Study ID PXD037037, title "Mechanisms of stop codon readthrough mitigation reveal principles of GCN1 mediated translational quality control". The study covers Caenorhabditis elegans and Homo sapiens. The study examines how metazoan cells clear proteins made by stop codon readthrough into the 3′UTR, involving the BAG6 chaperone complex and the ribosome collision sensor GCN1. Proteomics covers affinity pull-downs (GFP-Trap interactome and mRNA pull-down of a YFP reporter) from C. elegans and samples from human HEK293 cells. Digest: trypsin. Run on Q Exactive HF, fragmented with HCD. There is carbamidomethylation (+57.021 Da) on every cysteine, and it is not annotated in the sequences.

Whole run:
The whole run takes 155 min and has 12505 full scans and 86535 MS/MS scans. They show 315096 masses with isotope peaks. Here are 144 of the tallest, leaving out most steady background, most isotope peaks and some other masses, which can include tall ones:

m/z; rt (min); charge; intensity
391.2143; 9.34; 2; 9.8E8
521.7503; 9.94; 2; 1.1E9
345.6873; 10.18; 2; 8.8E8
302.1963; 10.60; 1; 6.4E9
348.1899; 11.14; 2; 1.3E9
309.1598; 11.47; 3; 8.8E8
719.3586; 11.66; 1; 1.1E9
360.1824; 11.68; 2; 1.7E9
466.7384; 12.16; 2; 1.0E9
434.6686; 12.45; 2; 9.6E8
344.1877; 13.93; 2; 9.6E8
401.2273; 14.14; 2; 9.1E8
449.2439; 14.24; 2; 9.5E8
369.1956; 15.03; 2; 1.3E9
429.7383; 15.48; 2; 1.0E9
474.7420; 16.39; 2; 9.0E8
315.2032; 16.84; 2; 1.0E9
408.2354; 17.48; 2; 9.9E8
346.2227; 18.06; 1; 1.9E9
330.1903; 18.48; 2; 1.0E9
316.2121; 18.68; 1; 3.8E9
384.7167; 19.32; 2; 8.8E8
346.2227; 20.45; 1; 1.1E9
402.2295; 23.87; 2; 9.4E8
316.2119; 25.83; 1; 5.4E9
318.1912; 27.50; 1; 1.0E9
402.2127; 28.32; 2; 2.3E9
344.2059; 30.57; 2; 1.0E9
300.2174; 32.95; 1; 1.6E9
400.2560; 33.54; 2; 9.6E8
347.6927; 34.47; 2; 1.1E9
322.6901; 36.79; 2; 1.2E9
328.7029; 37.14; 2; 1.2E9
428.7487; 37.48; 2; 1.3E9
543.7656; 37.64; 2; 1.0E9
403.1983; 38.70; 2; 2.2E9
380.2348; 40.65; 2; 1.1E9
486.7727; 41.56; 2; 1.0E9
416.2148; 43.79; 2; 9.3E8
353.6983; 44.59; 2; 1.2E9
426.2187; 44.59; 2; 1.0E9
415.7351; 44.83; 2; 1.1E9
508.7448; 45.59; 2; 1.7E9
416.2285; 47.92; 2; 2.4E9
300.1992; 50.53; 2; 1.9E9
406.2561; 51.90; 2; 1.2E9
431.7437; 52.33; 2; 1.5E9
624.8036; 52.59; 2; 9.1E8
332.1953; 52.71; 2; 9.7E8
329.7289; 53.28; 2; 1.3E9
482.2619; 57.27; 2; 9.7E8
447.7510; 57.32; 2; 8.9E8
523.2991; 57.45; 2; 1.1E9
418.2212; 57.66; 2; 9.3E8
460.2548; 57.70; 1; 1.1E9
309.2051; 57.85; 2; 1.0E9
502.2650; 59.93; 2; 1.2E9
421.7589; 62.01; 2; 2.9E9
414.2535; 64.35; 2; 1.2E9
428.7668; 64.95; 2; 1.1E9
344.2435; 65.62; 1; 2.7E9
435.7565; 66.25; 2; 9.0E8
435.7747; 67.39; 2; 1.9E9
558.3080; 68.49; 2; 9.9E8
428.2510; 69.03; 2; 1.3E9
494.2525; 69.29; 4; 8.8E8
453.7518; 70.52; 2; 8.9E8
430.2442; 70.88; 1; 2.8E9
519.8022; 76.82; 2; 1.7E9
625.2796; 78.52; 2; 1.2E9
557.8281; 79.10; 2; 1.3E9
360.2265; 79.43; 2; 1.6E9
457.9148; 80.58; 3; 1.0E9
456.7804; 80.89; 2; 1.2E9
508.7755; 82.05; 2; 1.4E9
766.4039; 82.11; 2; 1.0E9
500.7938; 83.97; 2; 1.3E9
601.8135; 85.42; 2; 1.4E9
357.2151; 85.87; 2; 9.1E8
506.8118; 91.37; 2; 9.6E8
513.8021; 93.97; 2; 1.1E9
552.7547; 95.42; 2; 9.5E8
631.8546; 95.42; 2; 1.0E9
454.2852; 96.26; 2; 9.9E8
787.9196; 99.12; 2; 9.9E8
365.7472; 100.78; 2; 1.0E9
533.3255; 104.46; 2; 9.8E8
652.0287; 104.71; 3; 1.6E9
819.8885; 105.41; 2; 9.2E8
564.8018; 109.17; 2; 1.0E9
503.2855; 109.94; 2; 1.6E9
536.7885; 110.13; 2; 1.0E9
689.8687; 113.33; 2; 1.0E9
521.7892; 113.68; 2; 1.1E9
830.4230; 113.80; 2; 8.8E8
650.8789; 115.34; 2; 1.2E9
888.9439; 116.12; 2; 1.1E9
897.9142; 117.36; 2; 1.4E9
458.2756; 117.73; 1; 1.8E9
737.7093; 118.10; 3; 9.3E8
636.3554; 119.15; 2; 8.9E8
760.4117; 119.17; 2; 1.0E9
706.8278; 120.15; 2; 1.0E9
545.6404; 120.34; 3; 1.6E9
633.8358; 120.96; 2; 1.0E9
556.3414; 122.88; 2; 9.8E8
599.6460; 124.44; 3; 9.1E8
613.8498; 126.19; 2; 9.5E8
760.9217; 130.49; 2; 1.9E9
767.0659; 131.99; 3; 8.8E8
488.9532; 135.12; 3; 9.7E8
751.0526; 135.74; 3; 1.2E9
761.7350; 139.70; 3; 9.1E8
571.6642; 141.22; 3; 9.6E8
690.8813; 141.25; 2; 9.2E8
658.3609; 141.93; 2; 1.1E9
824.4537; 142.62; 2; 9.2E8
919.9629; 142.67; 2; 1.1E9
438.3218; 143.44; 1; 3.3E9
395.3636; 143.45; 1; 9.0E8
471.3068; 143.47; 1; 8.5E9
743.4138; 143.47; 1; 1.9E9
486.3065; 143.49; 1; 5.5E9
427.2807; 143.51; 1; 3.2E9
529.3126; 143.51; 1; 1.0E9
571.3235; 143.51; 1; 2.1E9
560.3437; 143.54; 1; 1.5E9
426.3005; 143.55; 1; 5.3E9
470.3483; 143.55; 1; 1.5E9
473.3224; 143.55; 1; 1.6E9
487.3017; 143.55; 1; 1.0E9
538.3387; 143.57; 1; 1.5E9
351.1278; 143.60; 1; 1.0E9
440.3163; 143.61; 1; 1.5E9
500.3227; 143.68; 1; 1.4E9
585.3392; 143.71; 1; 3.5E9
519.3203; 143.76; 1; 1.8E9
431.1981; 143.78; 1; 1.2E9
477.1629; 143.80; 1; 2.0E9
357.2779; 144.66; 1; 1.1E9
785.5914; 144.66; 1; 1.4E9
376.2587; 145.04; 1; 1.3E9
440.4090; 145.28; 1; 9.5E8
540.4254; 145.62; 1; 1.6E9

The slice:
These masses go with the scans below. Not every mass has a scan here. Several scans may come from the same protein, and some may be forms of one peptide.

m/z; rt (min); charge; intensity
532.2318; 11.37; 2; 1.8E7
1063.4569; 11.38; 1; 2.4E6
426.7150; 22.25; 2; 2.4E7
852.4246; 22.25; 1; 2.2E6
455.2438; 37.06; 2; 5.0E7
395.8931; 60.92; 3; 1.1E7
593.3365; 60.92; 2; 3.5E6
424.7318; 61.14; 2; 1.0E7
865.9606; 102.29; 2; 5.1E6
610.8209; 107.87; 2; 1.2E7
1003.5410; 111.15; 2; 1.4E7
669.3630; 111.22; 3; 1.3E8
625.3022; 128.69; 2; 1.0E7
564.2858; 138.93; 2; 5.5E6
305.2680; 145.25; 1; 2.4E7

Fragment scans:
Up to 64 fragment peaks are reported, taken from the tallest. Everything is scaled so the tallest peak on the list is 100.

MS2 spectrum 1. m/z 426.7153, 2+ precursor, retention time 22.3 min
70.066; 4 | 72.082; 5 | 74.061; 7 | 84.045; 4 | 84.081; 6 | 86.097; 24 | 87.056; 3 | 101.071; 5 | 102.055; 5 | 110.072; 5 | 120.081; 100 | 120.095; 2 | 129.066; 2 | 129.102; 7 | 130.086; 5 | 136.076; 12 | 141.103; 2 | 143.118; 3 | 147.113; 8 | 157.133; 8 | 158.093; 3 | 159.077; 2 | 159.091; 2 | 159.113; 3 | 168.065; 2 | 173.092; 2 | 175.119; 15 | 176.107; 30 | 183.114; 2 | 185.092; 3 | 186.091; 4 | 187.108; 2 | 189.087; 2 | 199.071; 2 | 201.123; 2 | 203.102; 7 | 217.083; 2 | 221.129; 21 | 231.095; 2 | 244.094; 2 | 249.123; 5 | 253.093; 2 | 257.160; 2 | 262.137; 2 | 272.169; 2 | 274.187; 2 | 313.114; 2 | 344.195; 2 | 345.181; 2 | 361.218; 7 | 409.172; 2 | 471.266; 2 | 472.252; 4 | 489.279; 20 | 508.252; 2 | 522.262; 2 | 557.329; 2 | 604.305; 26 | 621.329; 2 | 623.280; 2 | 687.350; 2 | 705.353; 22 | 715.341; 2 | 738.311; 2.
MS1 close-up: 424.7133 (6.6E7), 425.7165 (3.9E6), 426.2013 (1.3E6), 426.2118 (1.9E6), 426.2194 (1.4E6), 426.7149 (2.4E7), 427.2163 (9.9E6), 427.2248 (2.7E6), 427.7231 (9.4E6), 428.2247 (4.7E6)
Ions assigned: 120.081 [immonium F] | 604.305 [y5] | 705.353 [y6] | 221.129 [a2] | 489.279 [y4] | 175.119 [y1] | 74.061 [immonium T] | 361.218 [y3] | 101.071 [immonium Q] | 249.123 [b2] | 72.082 [immonium V] | 472.252 [y4-NH3] | 84.045 [immonium Q-NH3] | 158.093 [y1-NH3] | 159.113 [int. SV-CO] | 187.108 [int. SV] | 199.071 [int. TD-H2O] | 217.083 [int. TD] | 274.187 [y2] | 344.195 [y3-NH3] | 471.266 [y4-H2O] | 244.094 [int. DQ] | 189.087 [int. TD-CO] | 257.160 [y2-NH3]
Proposed sequence: FTDQSVR (almost certain, 99%)
Protein: Piwi domain-containing protein (csr-1, H2KZD5)

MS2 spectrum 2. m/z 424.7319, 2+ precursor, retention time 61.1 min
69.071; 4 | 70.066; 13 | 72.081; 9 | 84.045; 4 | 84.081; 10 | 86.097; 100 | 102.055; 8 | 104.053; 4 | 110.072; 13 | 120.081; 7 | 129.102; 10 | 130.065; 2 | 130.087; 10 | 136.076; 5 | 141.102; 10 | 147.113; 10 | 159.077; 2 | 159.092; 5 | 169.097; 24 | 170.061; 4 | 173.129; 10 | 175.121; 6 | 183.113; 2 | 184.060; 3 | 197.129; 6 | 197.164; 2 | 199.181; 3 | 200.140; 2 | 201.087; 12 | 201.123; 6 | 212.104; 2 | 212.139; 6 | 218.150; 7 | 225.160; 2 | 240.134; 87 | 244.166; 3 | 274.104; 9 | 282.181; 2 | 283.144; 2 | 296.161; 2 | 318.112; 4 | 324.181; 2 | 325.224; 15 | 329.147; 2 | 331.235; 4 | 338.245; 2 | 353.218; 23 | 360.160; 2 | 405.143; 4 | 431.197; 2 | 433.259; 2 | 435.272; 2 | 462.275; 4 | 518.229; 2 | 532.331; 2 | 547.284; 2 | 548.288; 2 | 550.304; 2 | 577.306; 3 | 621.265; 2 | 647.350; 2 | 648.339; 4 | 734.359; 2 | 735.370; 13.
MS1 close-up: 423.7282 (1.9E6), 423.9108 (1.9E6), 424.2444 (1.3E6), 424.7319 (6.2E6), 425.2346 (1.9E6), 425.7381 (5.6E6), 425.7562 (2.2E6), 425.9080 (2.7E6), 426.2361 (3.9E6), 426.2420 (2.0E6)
Ions assigned: 86.097 [immonium L/I] | 735.370 [y7] | 173.129 [a2] | 147.113 [y1] | 84.081 [immonium K-NH3] | 129.102 [y1-H2O] | 130.087 [y1-NH3] | 274.104 [int. SAD] | 218.150 [y2] | 201.123 [b2] | 331.235 [y3] | 462.275 [y4] | 648.339 [y6] | 318.112 [int. ADM] | 405.143 [int. SADM] | 104.053 [immonium M] | 244.166 [a3] | 577.306 [y5] | 183.113 [b2-H2O] | 518.229 [b5] | 431.197 [int. ADML] | 200.140 [y2-H2O] | 360.160 [int. DML]
Proposed sequence: ISADMLAK (almost certain, 99%)
Protein: Probable S-adenosylmethionine synthase 4 (sams-4, P50306)

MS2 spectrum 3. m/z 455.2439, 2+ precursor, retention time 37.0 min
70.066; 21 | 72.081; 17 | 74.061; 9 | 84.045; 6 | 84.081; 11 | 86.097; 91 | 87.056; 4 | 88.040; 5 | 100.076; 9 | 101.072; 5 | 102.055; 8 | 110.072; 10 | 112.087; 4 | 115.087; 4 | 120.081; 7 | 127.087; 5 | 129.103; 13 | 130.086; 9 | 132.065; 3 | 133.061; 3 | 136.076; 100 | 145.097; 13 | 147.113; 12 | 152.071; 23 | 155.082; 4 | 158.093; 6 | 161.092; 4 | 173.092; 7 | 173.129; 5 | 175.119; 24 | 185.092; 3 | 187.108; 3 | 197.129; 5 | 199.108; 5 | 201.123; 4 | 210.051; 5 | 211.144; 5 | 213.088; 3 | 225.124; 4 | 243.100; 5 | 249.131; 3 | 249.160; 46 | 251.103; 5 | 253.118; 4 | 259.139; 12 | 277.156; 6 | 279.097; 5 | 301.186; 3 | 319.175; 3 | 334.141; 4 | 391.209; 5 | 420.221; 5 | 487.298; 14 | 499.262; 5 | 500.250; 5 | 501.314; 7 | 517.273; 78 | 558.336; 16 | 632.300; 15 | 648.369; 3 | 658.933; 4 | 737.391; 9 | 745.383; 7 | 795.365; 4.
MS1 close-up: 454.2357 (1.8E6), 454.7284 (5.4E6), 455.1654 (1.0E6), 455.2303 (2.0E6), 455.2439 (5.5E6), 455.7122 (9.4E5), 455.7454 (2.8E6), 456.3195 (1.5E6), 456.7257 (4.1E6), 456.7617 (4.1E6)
Ions assigned: -
Proposed sequence: unidentified
Seems to contain ions of: LYDPTSGR, 2+, precursor 454.73. Ions: 175.119 [y1] | 277.156 [b2] | 319.175 [y3] | 420.221 [y4] | 517.273 [y5] | 632.300 [y6] | 795.365 [y7]

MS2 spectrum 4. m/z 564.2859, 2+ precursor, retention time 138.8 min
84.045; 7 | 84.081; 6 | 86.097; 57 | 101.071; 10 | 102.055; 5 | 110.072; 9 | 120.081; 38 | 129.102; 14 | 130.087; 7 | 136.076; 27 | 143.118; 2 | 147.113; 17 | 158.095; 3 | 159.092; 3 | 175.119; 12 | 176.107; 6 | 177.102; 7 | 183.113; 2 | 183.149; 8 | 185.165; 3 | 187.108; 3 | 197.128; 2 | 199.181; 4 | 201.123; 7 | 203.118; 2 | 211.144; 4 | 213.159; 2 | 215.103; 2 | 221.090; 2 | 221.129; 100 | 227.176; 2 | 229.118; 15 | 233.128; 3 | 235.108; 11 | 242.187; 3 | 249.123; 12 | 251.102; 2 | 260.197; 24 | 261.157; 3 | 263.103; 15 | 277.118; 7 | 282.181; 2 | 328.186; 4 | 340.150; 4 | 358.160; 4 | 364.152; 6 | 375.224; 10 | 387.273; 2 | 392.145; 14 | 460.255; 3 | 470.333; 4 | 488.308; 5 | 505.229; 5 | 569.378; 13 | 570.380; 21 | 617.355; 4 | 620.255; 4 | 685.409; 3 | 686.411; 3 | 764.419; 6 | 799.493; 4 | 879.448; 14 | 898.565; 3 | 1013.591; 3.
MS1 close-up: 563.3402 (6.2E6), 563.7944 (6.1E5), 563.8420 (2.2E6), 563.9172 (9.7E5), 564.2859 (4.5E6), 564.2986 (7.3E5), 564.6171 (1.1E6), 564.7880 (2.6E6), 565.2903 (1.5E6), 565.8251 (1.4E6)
Ions assigned: 221.129 [a2] | 86.097 [immonium L/I] | 120.081 [immonium F] | 260.197 [y2] | 147.113 [y1] | 229.118 [int. ID] | 263.103 [int. FD] | 392.145 [int. DFE] | 129.102 [y1-H2O] | 879.448 [y7] | 249.123 [b2] | 235.108 [int. FD-CO] | 375.224 [y3] | 201.123 [int. ID-CO] | 130.087 [y1-NH3] | 84.045 [immonium E-H2O] | 277.118 [int. FE] | 84.081 [immonium K-NH3] | 764.419 [y6] | 364.152 [b3] | 488.308 [y4] | 505.229 [int. DFEI] | 102.055 [immonium E] | 358.160 [int. EID] | 617.355 [y5] | 340.150 [int. EID-H2O] | 242.187 [y2-H2O]
Proposed sequence: TFDFEIDLK (almost certain, 99%)
Protein: FACT complex subunit SSRP1-A (hmg-4, P41848) (or a close relative)

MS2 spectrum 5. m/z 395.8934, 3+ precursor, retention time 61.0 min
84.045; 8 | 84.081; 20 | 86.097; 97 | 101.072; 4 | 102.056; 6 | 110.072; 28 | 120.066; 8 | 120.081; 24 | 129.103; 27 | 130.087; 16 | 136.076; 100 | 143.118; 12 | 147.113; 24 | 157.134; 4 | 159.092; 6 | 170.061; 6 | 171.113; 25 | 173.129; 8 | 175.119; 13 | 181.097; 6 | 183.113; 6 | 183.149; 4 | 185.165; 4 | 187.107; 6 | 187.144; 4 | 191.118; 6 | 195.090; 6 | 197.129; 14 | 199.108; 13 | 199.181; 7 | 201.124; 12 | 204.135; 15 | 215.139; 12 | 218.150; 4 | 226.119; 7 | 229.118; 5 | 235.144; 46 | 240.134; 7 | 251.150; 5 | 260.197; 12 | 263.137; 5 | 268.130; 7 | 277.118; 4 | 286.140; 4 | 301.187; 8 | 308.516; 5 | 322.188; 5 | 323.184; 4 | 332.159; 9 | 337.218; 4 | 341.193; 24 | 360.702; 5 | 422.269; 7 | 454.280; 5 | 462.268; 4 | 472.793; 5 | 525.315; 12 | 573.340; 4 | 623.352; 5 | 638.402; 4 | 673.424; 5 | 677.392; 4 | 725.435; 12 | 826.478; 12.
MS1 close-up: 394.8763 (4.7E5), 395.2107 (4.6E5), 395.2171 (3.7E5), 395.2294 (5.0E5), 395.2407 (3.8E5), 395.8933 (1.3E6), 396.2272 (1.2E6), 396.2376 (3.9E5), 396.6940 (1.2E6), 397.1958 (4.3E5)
Ions assigned: 136.076 [immonium Y] | 86.097 [immonium L/I] | 235.144 [a2] | 110.072 [immonium H] | 129.103 [y1-H2O] | 171.113 [int. PT-CO] | 341.193 [y3] | 147.113 [y1] | 84.081 [immonium K-NH3] | 130.087 [y1-NH3] | 204.135 [y2] | 199.108 [int. PT] | 826.478 [y8] | 201.124 [int. SI] | 725.435 [y7] | 525.315 [y5] | 173.129 [int. SI-CO] | 268.130 [int. PTS-H2O] | 181.097 [int. PT-H2O] | 183.113 [int. SI-H2O] | 195.090 [int. HG] | 187.107 [y2-NH3] | 454.280 [y4] | 322.188 [int. ALH] | 308.516 [y9^3] | 251.150 [int. LH] | 263.137 [b2] | 323.184 [y3-H2O] | 286.140 [int. PTS] | 462.268 [y9^2] | 638.402 [y6]
Proposed sequence: VYPTSIALHGK (almost certain, 99%)
Protein: FACT complex subunit SSRP1-A (hmg-4, P41848) (or a close relative)

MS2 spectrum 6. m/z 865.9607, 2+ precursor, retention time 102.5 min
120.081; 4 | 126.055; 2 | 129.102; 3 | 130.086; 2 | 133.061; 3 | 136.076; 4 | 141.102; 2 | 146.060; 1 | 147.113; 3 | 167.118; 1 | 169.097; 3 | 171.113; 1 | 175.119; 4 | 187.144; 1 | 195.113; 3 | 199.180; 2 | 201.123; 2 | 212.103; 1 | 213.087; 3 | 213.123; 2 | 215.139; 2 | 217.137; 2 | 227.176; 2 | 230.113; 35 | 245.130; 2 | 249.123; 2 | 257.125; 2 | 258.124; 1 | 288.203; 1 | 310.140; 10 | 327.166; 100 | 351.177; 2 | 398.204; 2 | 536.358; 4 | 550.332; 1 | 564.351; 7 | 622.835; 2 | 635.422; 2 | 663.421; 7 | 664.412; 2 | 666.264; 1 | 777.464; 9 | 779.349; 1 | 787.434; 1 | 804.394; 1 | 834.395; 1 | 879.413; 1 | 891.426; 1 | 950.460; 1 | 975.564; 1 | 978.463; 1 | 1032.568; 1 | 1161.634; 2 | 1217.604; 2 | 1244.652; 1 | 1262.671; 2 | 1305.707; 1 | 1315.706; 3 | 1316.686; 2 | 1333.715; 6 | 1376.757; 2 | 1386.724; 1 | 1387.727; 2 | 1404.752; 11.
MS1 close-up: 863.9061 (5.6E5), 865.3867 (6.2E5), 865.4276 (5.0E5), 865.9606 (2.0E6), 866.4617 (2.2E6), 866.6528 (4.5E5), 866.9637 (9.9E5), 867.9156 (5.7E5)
Ions assigned: 327.166 [y3] | 230.113 [y2] | 1404.752 [b14] | 310.140 [y3-NH3] | 777.464 [b7] | 663.421 [b6] | 564.351 [b5] | 1333.715 [b13] | 536.358 [a5] | 195.113 [int. PP] | 169.097 [int. AP] | 213.087 [y2-NH3] | 1315.706 [b13-H2O] | 133.061 [y1] | 1161.634 [b11] | 398.204 [y4] | 1376.757 [a14] | 141.102 [int. AP-CO] | 635.422 [a6] | 1316.686 [b13-NH3] | 1262.671 [b12] | 1387.727 [b14-NH3] | 351.177 [int. HVN] | 201.123 [int. LS] | 199.180 [a2] | 227.176 [b2] | 622.835 [b12-H2O^2] | 1244.652 [b12-H2O] | 1386.724 [b14-H2O] | 212.103 [y2-H2O] | 167.118 [int. PP-CO] | 975.564 [b9]
Proposed sequence: ILSLHVNPTGETAAPPN (almost certain, 99%)
Protein: Nematode cuticle collagen N-terminal domain-containing protein (col-184, Q19470)

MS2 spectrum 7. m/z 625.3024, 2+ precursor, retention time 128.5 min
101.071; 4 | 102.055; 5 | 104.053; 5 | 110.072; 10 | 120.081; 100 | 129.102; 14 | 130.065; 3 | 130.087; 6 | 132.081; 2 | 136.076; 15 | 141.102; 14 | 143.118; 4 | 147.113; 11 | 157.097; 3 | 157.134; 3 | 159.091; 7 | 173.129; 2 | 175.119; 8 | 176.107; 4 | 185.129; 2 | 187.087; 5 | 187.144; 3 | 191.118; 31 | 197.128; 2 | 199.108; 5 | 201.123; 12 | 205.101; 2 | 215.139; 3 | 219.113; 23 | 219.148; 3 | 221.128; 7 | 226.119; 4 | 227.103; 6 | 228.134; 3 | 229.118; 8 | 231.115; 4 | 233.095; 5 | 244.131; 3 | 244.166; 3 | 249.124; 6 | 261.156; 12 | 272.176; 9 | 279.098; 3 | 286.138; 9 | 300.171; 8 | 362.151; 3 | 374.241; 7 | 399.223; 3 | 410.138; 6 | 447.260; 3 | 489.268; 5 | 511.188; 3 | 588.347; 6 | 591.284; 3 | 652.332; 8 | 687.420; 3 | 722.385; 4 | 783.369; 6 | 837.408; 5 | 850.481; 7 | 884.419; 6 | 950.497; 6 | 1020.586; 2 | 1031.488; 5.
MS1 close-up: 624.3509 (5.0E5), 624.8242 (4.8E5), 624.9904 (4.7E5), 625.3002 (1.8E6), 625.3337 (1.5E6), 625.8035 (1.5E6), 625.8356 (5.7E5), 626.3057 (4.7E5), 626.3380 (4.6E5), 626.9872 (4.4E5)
Ions assigned: 120.081 [immonium F] | 191.118 [a2] | 219.113 [b2] | 136.076 [immonium Y] | 129.102 [y1-H2O] | 261.156 [y2] | 201.123 [int. DL-CO] | 147.113 [y1] | 229.118 [int. DL] | 652.332 [y5] | 374.241 [y3] | 221.128 [int. FT-CO] | 783.369 [y6] | 130.087 [y1-NH3] | 249.124 [int. FT] | 884.419 [y7] | 410.138 [int. MYD] | 489.268 [y4] | 233.095 [int. TM] | 104.053 [immonium M] | 1031.488 [y8] | 231.115 [int. FT-H2O] | 244.131 [y2-NH3] | 279.098 [int. YD] | 228.134 [int. LN] | 511.188 [int. TMYD] | 205.101 [int. TM-CO]
Proposed sequence: FAFTMYDLNK (almost certain, 99%)
Protein: EF-hand domain-containing protein (pbo-1, Q9N2Y1)

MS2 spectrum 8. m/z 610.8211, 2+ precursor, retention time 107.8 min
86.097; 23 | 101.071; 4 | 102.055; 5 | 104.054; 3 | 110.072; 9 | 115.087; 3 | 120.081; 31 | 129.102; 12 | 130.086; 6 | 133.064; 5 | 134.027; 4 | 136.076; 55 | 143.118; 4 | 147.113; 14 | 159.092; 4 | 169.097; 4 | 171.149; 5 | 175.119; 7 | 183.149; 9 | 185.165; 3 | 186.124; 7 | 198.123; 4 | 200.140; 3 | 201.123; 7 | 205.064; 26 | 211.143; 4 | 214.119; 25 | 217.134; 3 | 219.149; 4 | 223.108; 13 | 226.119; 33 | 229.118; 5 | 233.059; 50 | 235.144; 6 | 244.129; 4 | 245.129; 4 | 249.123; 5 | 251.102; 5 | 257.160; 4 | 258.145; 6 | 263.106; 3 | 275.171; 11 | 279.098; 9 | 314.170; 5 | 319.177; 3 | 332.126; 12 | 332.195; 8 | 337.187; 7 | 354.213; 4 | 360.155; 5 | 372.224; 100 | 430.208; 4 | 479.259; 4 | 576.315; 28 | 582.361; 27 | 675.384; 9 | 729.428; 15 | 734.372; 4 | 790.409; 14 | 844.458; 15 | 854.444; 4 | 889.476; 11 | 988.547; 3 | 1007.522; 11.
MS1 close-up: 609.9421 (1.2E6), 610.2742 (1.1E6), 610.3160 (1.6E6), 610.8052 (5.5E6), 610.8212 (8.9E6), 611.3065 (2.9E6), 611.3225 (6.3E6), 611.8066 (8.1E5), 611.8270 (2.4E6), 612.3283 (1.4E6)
Ions assigned: 372.224 [y3] | 136.076 [immonium Y] | 226.119 [int. PQ] | 120.081 [immonium F] | 582.361 [y5] | 214.119 [b3] | 86.097 [immonium L/I] | 729.428 [y6] | 844.458 [y7] | 147.113 [y1] | 129.102 [y1-H2O] | 275.171 [y2] | 1007.522 [y8] | 279.098 [int. YD] | 183.149 [int. PL-CO] | 186.124 [a3] | 258.145 [y2-NH3] | 130.086 [y1-NH3] | 360.155 [int. DFP] | 251.102 [int. YD-CO] | 198.123 [int. PQ-CO] | 354.213 [y3-H2O] | 211.143 [int. PL] | 245.129 [int. FP] | 257.160 [y2-H2O] | 101.071 [immonium Q] | 217.134 [int. FP-CO]
Proposed sequence: GGVYDFPLPQK (almost certain, 99%)
Protein: Equilibrative nucleoside transporter 1 (ent-1, G5EDJ3)

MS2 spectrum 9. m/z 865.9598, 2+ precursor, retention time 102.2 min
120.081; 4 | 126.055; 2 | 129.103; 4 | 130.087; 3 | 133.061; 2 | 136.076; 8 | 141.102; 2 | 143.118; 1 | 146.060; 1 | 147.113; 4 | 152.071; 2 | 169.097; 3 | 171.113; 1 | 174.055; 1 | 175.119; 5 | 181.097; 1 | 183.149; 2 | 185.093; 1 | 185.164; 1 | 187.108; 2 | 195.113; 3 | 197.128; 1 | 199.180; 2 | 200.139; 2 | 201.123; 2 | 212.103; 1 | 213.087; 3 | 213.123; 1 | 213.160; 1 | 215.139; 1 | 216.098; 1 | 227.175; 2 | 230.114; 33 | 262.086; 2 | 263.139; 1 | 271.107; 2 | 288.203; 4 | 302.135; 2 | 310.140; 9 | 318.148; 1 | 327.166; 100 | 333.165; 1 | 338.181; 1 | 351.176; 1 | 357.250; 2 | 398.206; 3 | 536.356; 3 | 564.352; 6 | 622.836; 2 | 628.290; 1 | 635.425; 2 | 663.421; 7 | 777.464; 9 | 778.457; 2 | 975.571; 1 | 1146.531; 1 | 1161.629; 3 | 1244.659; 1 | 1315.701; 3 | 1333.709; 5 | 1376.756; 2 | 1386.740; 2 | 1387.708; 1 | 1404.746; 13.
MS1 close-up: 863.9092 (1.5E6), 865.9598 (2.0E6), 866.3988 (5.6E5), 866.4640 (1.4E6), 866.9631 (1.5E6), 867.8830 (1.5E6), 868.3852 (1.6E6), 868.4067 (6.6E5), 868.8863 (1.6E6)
Same precursor as scan 6 and at about the same time. Shared peaks include that scan's b9, b11, b13, b14, y1, y2, y3 and y4.
Ions assigned: 327.166 [y3] | 230.114 [y2] | 1404.746 [b14] | 310.140 [y3-NH3] | 777.464 [b7] | 663.421 [b6] | 564.352 [b5] | 1333.709 [b13] | 213.087 [y2-NH3] | 195.113 [int. PP] | 169.097 [int. AP] | 1315.701 [b13-H2O] | 536.356 [a5] | 1161.629 [b11] | 398.206 [y4] | 141.102 [int. AP-CO] | 133.061 [y1] | 199.180 [a2] | 201.123 [int. LS] | 302.135 [int. ETA] | 622.836 [b12-H2O^2] | 1376.756 [a14] | 227.175 [b2] | 635.425 [a6] | 1386.740 [b14-H2O] | 351.176 [int. HVN] | 212.103 [y2-H2O] | 1244.659 [b12-H2O] | 338.181 [int. SLH] | 1387.708 [b14-NH3] | 975.571 [b9]
Proposed sequence: ILSLHVNPTGETAAPPN (almost certain, 99%)
Protein: Nematode cuticle collagen N-terminal domain-containing protein (col-184, Q19470)

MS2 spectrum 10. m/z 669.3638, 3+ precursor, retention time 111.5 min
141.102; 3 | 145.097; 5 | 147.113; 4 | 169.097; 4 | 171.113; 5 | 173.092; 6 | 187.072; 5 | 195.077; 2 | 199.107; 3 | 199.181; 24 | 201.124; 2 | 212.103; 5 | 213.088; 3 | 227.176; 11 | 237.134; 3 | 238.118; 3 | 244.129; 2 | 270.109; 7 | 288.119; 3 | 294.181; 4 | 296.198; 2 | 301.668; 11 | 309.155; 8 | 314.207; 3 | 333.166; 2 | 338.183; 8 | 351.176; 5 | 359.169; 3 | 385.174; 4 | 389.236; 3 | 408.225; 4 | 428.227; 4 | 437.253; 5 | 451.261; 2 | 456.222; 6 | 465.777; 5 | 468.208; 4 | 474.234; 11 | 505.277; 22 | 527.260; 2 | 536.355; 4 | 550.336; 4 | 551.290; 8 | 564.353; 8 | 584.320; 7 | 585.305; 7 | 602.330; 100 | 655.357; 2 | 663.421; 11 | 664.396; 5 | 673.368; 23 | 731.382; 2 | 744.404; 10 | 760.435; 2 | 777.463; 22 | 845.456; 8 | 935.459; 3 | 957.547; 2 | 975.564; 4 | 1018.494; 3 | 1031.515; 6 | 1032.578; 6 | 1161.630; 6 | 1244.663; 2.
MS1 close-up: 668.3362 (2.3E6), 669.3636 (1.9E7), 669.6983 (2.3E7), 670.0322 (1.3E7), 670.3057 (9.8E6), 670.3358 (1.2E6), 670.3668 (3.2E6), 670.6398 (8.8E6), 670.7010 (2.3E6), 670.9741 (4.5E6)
Relative to scan 6, this peptide measures about 275.16 Da heavier. Recurring here: that scan's b2, b5, b6, b7, b9 and b11. Moved by the same mass: scan 6's y1 to 408.225 (y3 here), y2 to 505.277 (y4 here), y3 to 602.330 (y5 here), y4 to 673.368 (y6 here).
Ions assigned: 602.330 [y5] | 199.181 [a2] | 673.368 [y6] | 505.277 [y4] | 777.463 [b7] | 227.176 [b2] | 301.668 [y5^2] | 663.421 [b6] | 744.404 [y7] | 309.155 [int. PPN] | 564.353 [b5] | 338.183 [int. SLH] | 845.456 [y8] | 585.305 [y5-NH3] | 270.109 [int. TGE-H2O] | 173.092 [int. TA] | 1031.515 [y10] | 1032.578 [b10] | 456.222 [int. PPNF] | 1161.630 [b11] | 212.103 [int. NP] | 171.113 [int. PT-CO] | 187.072 [int. GE] | 351.176 [int. HVN] | 437.253 [int. SLHV] | 145.097 [int. TA-CO] | 294.181 [y2] | 408.225 [y3] | 536.355 [a5] | 169.097 [int. AP] | 385.174 [int. PTGE] | 975.564 [b9] | 147.113 [y1] | 141.102 [int. AP-CO] | 288.119 [int. TGE] | 359.169 [int. PNF] | 237.134 [int. HV] | 389.236 [b7^2] | 314.207 [b3] | 199.107 [int. PT] | 760.435 [b7-NH3] | 1244.663 [b12-H2O] | 957.547 [b9-H2O] | 244.129 [int. TAA] | 201.124 [int. LS] | 296.198 [b3-H2O]
Proposed sequence: ILSLHVNPTGETAAPPNFK (almost certain, 99%)
Protein: Nematode cuticle collagen N-terminal domain-containing protein (col-184, Q19470)

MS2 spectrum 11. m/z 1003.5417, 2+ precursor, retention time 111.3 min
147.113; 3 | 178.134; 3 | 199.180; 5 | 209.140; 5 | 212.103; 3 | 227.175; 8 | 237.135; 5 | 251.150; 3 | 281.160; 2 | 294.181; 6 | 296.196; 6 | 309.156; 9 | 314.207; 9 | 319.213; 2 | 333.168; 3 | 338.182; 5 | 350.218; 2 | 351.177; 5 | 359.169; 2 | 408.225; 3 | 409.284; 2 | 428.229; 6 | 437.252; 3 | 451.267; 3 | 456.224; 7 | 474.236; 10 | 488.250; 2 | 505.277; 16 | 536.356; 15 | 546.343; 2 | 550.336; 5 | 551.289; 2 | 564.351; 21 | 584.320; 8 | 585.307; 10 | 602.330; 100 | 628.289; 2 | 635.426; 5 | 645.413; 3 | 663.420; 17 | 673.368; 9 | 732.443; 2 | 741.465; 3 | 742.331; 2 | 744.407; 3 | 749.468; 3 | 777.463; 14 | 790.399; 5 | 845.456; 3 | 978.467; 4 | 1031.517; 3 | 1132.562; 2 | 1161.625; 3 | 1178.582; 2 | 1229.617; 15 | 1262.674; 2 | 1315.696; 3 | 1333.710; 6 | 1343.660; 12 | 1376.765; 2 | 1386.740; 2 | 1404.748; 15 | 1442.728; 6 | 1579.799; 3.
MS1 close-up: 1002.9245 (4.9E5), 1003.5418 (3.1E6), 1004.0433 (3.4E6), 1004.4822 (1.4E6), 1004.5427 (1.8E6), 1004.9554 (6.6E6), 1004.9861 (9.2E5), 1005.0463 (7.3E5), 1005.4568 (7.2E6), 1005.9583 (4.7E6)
Same neutral mass as scan 10, in a different charge state and at about the same time. The peaks in common include that scan's y2, y3, y4, y5, y6, y7, y8 and y10.
Ions assigned: 602.330 [y5] | 564.351 [b5] | 663.420 [b6] | 505.277 [y4] | 1229.617 [y12] | 1404.748 [b14] | 536.356 [a5] | 777.463 [b7] | 1343.660 [y13] | 585.307 [y5-NH3] | 673.368 [y6] | 309.156 [int. PPN] | 314.207 [b3] | 227.175 [b2] | 456.224 [int. PPNF] | 294.181 [y2] | 296.196 [b3-H2O] | 1333.710 [b13] | 1442.728 [y14] | 338.182 [int. SLH] | 237.135 [int. HV] | 199.180 [a2] | 635.426 [a6] | 351.177 [int. HVN] | 790.399 [y15^2] | 209.140 [int. HV-CO] | 451.267 [int. LSLH] | 212.103 [int. NP] | 251.150 [int. LH] | 1161.625 [b11] | 147.113 [y1] | 845.456 [y8] | 437.252 [int. SLHV] | 408.225 [y3] | 749.468 [a7] | 1315.696 [b13-H2O] | 1579.799 [y15] | 1031.517 [y10] | 744.407 [y7] | 645.413 [b6-H2O] | 350.218 [int. LHV] | 409.284 [b4-H2O] | 488.250 [y4-NH3] | 1386.740 [b14-H2O] | 1262.674 [b12] | 1132.562 [y11] | 359.169 [int. PNF] | 546.343 [b5-H2O]
Proposed sequence: ILSLHVNPTGETAAPPNFK (almost certain, 99%)
Protein: Nematode cuticle collagen N-terminal domain-containing protein (col-184, Q19470)

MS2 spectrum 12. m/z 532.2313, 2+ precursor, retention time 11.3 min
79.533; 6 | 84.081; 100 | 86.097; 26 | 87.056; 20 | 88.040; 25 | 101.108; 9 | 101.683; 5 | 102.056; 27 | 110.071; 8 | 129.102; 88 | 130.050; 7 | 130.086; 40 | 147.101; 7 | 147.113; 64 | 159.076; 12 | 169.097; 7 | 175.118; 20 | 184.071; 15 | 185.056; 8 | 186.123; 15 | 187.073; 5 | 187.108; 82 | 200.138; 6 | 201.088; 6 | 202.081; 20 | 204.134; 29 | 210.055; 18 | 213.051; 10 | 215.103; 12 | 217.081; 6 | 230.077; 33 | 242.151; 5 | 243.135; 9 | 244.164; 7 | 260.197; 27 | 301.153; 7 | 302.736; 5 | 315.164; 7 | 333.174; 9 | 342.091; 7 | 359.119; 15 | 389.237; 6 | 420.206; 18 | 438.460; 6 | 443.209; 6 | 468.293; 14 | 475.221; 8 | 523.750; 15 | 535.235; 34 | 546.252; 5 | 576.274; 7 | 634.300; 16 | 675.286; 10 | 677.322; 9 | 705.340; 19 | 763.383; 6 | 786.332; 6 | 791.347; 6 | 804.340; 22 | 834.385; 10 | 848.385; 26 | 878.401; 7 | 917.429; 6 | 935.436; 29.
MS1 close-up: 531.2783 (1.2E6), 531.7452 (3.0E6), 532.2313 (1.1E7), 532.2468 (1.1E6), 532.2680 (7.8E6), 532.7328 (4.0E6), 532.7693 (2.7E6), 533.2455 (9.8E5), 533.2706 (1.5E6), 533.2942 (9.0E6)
Ions assigned: 84.081 [immonium K-NH3] | 129.102 [y1-H2O] | 187.108 [y2-NH3] | 147.113 [y1] | 130.086 [y1-NH3] | 535.235 [y5] | 230.077 [b2] | 204.134 [y2] | 102.056 [immonium E] | 88.040 [immonium D] | 202.081 [a2] | 87.056 [a1] | 705.340 [y7] | 420.206 [y4] | 634.300 [y6] | 359.119 [b3] | 213.051 [b2-NH3] | 834.385 [y8] | 101.108 [immonium K] | 333.174 [y3] | 315.164 [y3-H2O] | 342.091 [b3-NH3]
Proposed sequence: NDEAVDSEGK (almost certain, 99%)
Protein: Equilibrative nucleoside transporter 1 (ent-1, G5EDJ3)
Probably co-isolated: KGDSSAEELK, 2+, precursor 532.27. Ions: 186.123 [b2] | 260.197 [y2] | 301.153 [b3] | 389.237 [y3] | 546.252 [b6] | 763.383 [y7] | 804.340 [b8] | 935.436 [y9]

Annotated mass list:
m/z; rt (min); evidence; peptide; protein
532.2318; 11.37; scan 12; NDEAVDSEGK; ent-1
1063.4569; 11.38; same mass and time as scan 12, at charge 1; NDEAVDSEGK; ent-1
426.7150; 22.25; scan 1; FTDQSVR; csr-1
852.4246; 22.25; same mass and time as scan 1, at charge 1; FTDQSVR; csr-1
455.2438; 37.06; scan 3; unassigned; -
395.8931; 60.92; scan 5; VYPTSIALHGK; hmg-4 (or a close relative)
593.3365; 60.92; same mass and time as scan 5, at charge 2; VYPTSIALHGK; hmg-4 (or a close relative)
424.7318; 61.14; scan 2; ISADMLAK; sams-4
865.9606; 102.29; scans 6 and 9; ILSLHVNPTGETAAPPN; col-184
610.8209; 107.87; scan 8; GGVYDFPLPQK; ent-1
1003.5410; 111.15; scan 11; ILSLHVNPTGETAAPPNFK; col-184
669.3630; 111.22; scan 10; ILSLHVNPTGETAAPPNFK; col-184
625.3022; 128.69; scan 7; FAFTMYDLNK; pbo-1
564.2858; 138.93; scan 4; TFDFEIDLK; hmg-4 (or a close relative)
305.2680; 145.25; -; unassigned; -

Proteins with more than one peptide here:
- Scans 4 and 5: 2 peptides of FACT complex subunit SSRP1-A (hmg-4, P41848). These scans cover residues 219-229 and 390-398 of its 697 residues. Each could also come from a close relative.
- Scans 6, 9, 10 and 11: 2 peptides of Nematode cuticle collagen N-terminal domain-containing protein (col-184, Q19470). These scans cover residues 60-78 of its 291 residues.
- Scans 8 and 12: 2 peptides of Equilibrative nucleoside transporter 1 (ent-1, G5EDJ3). These scans cover residues 253-262 and 304-314 of its 445 residues.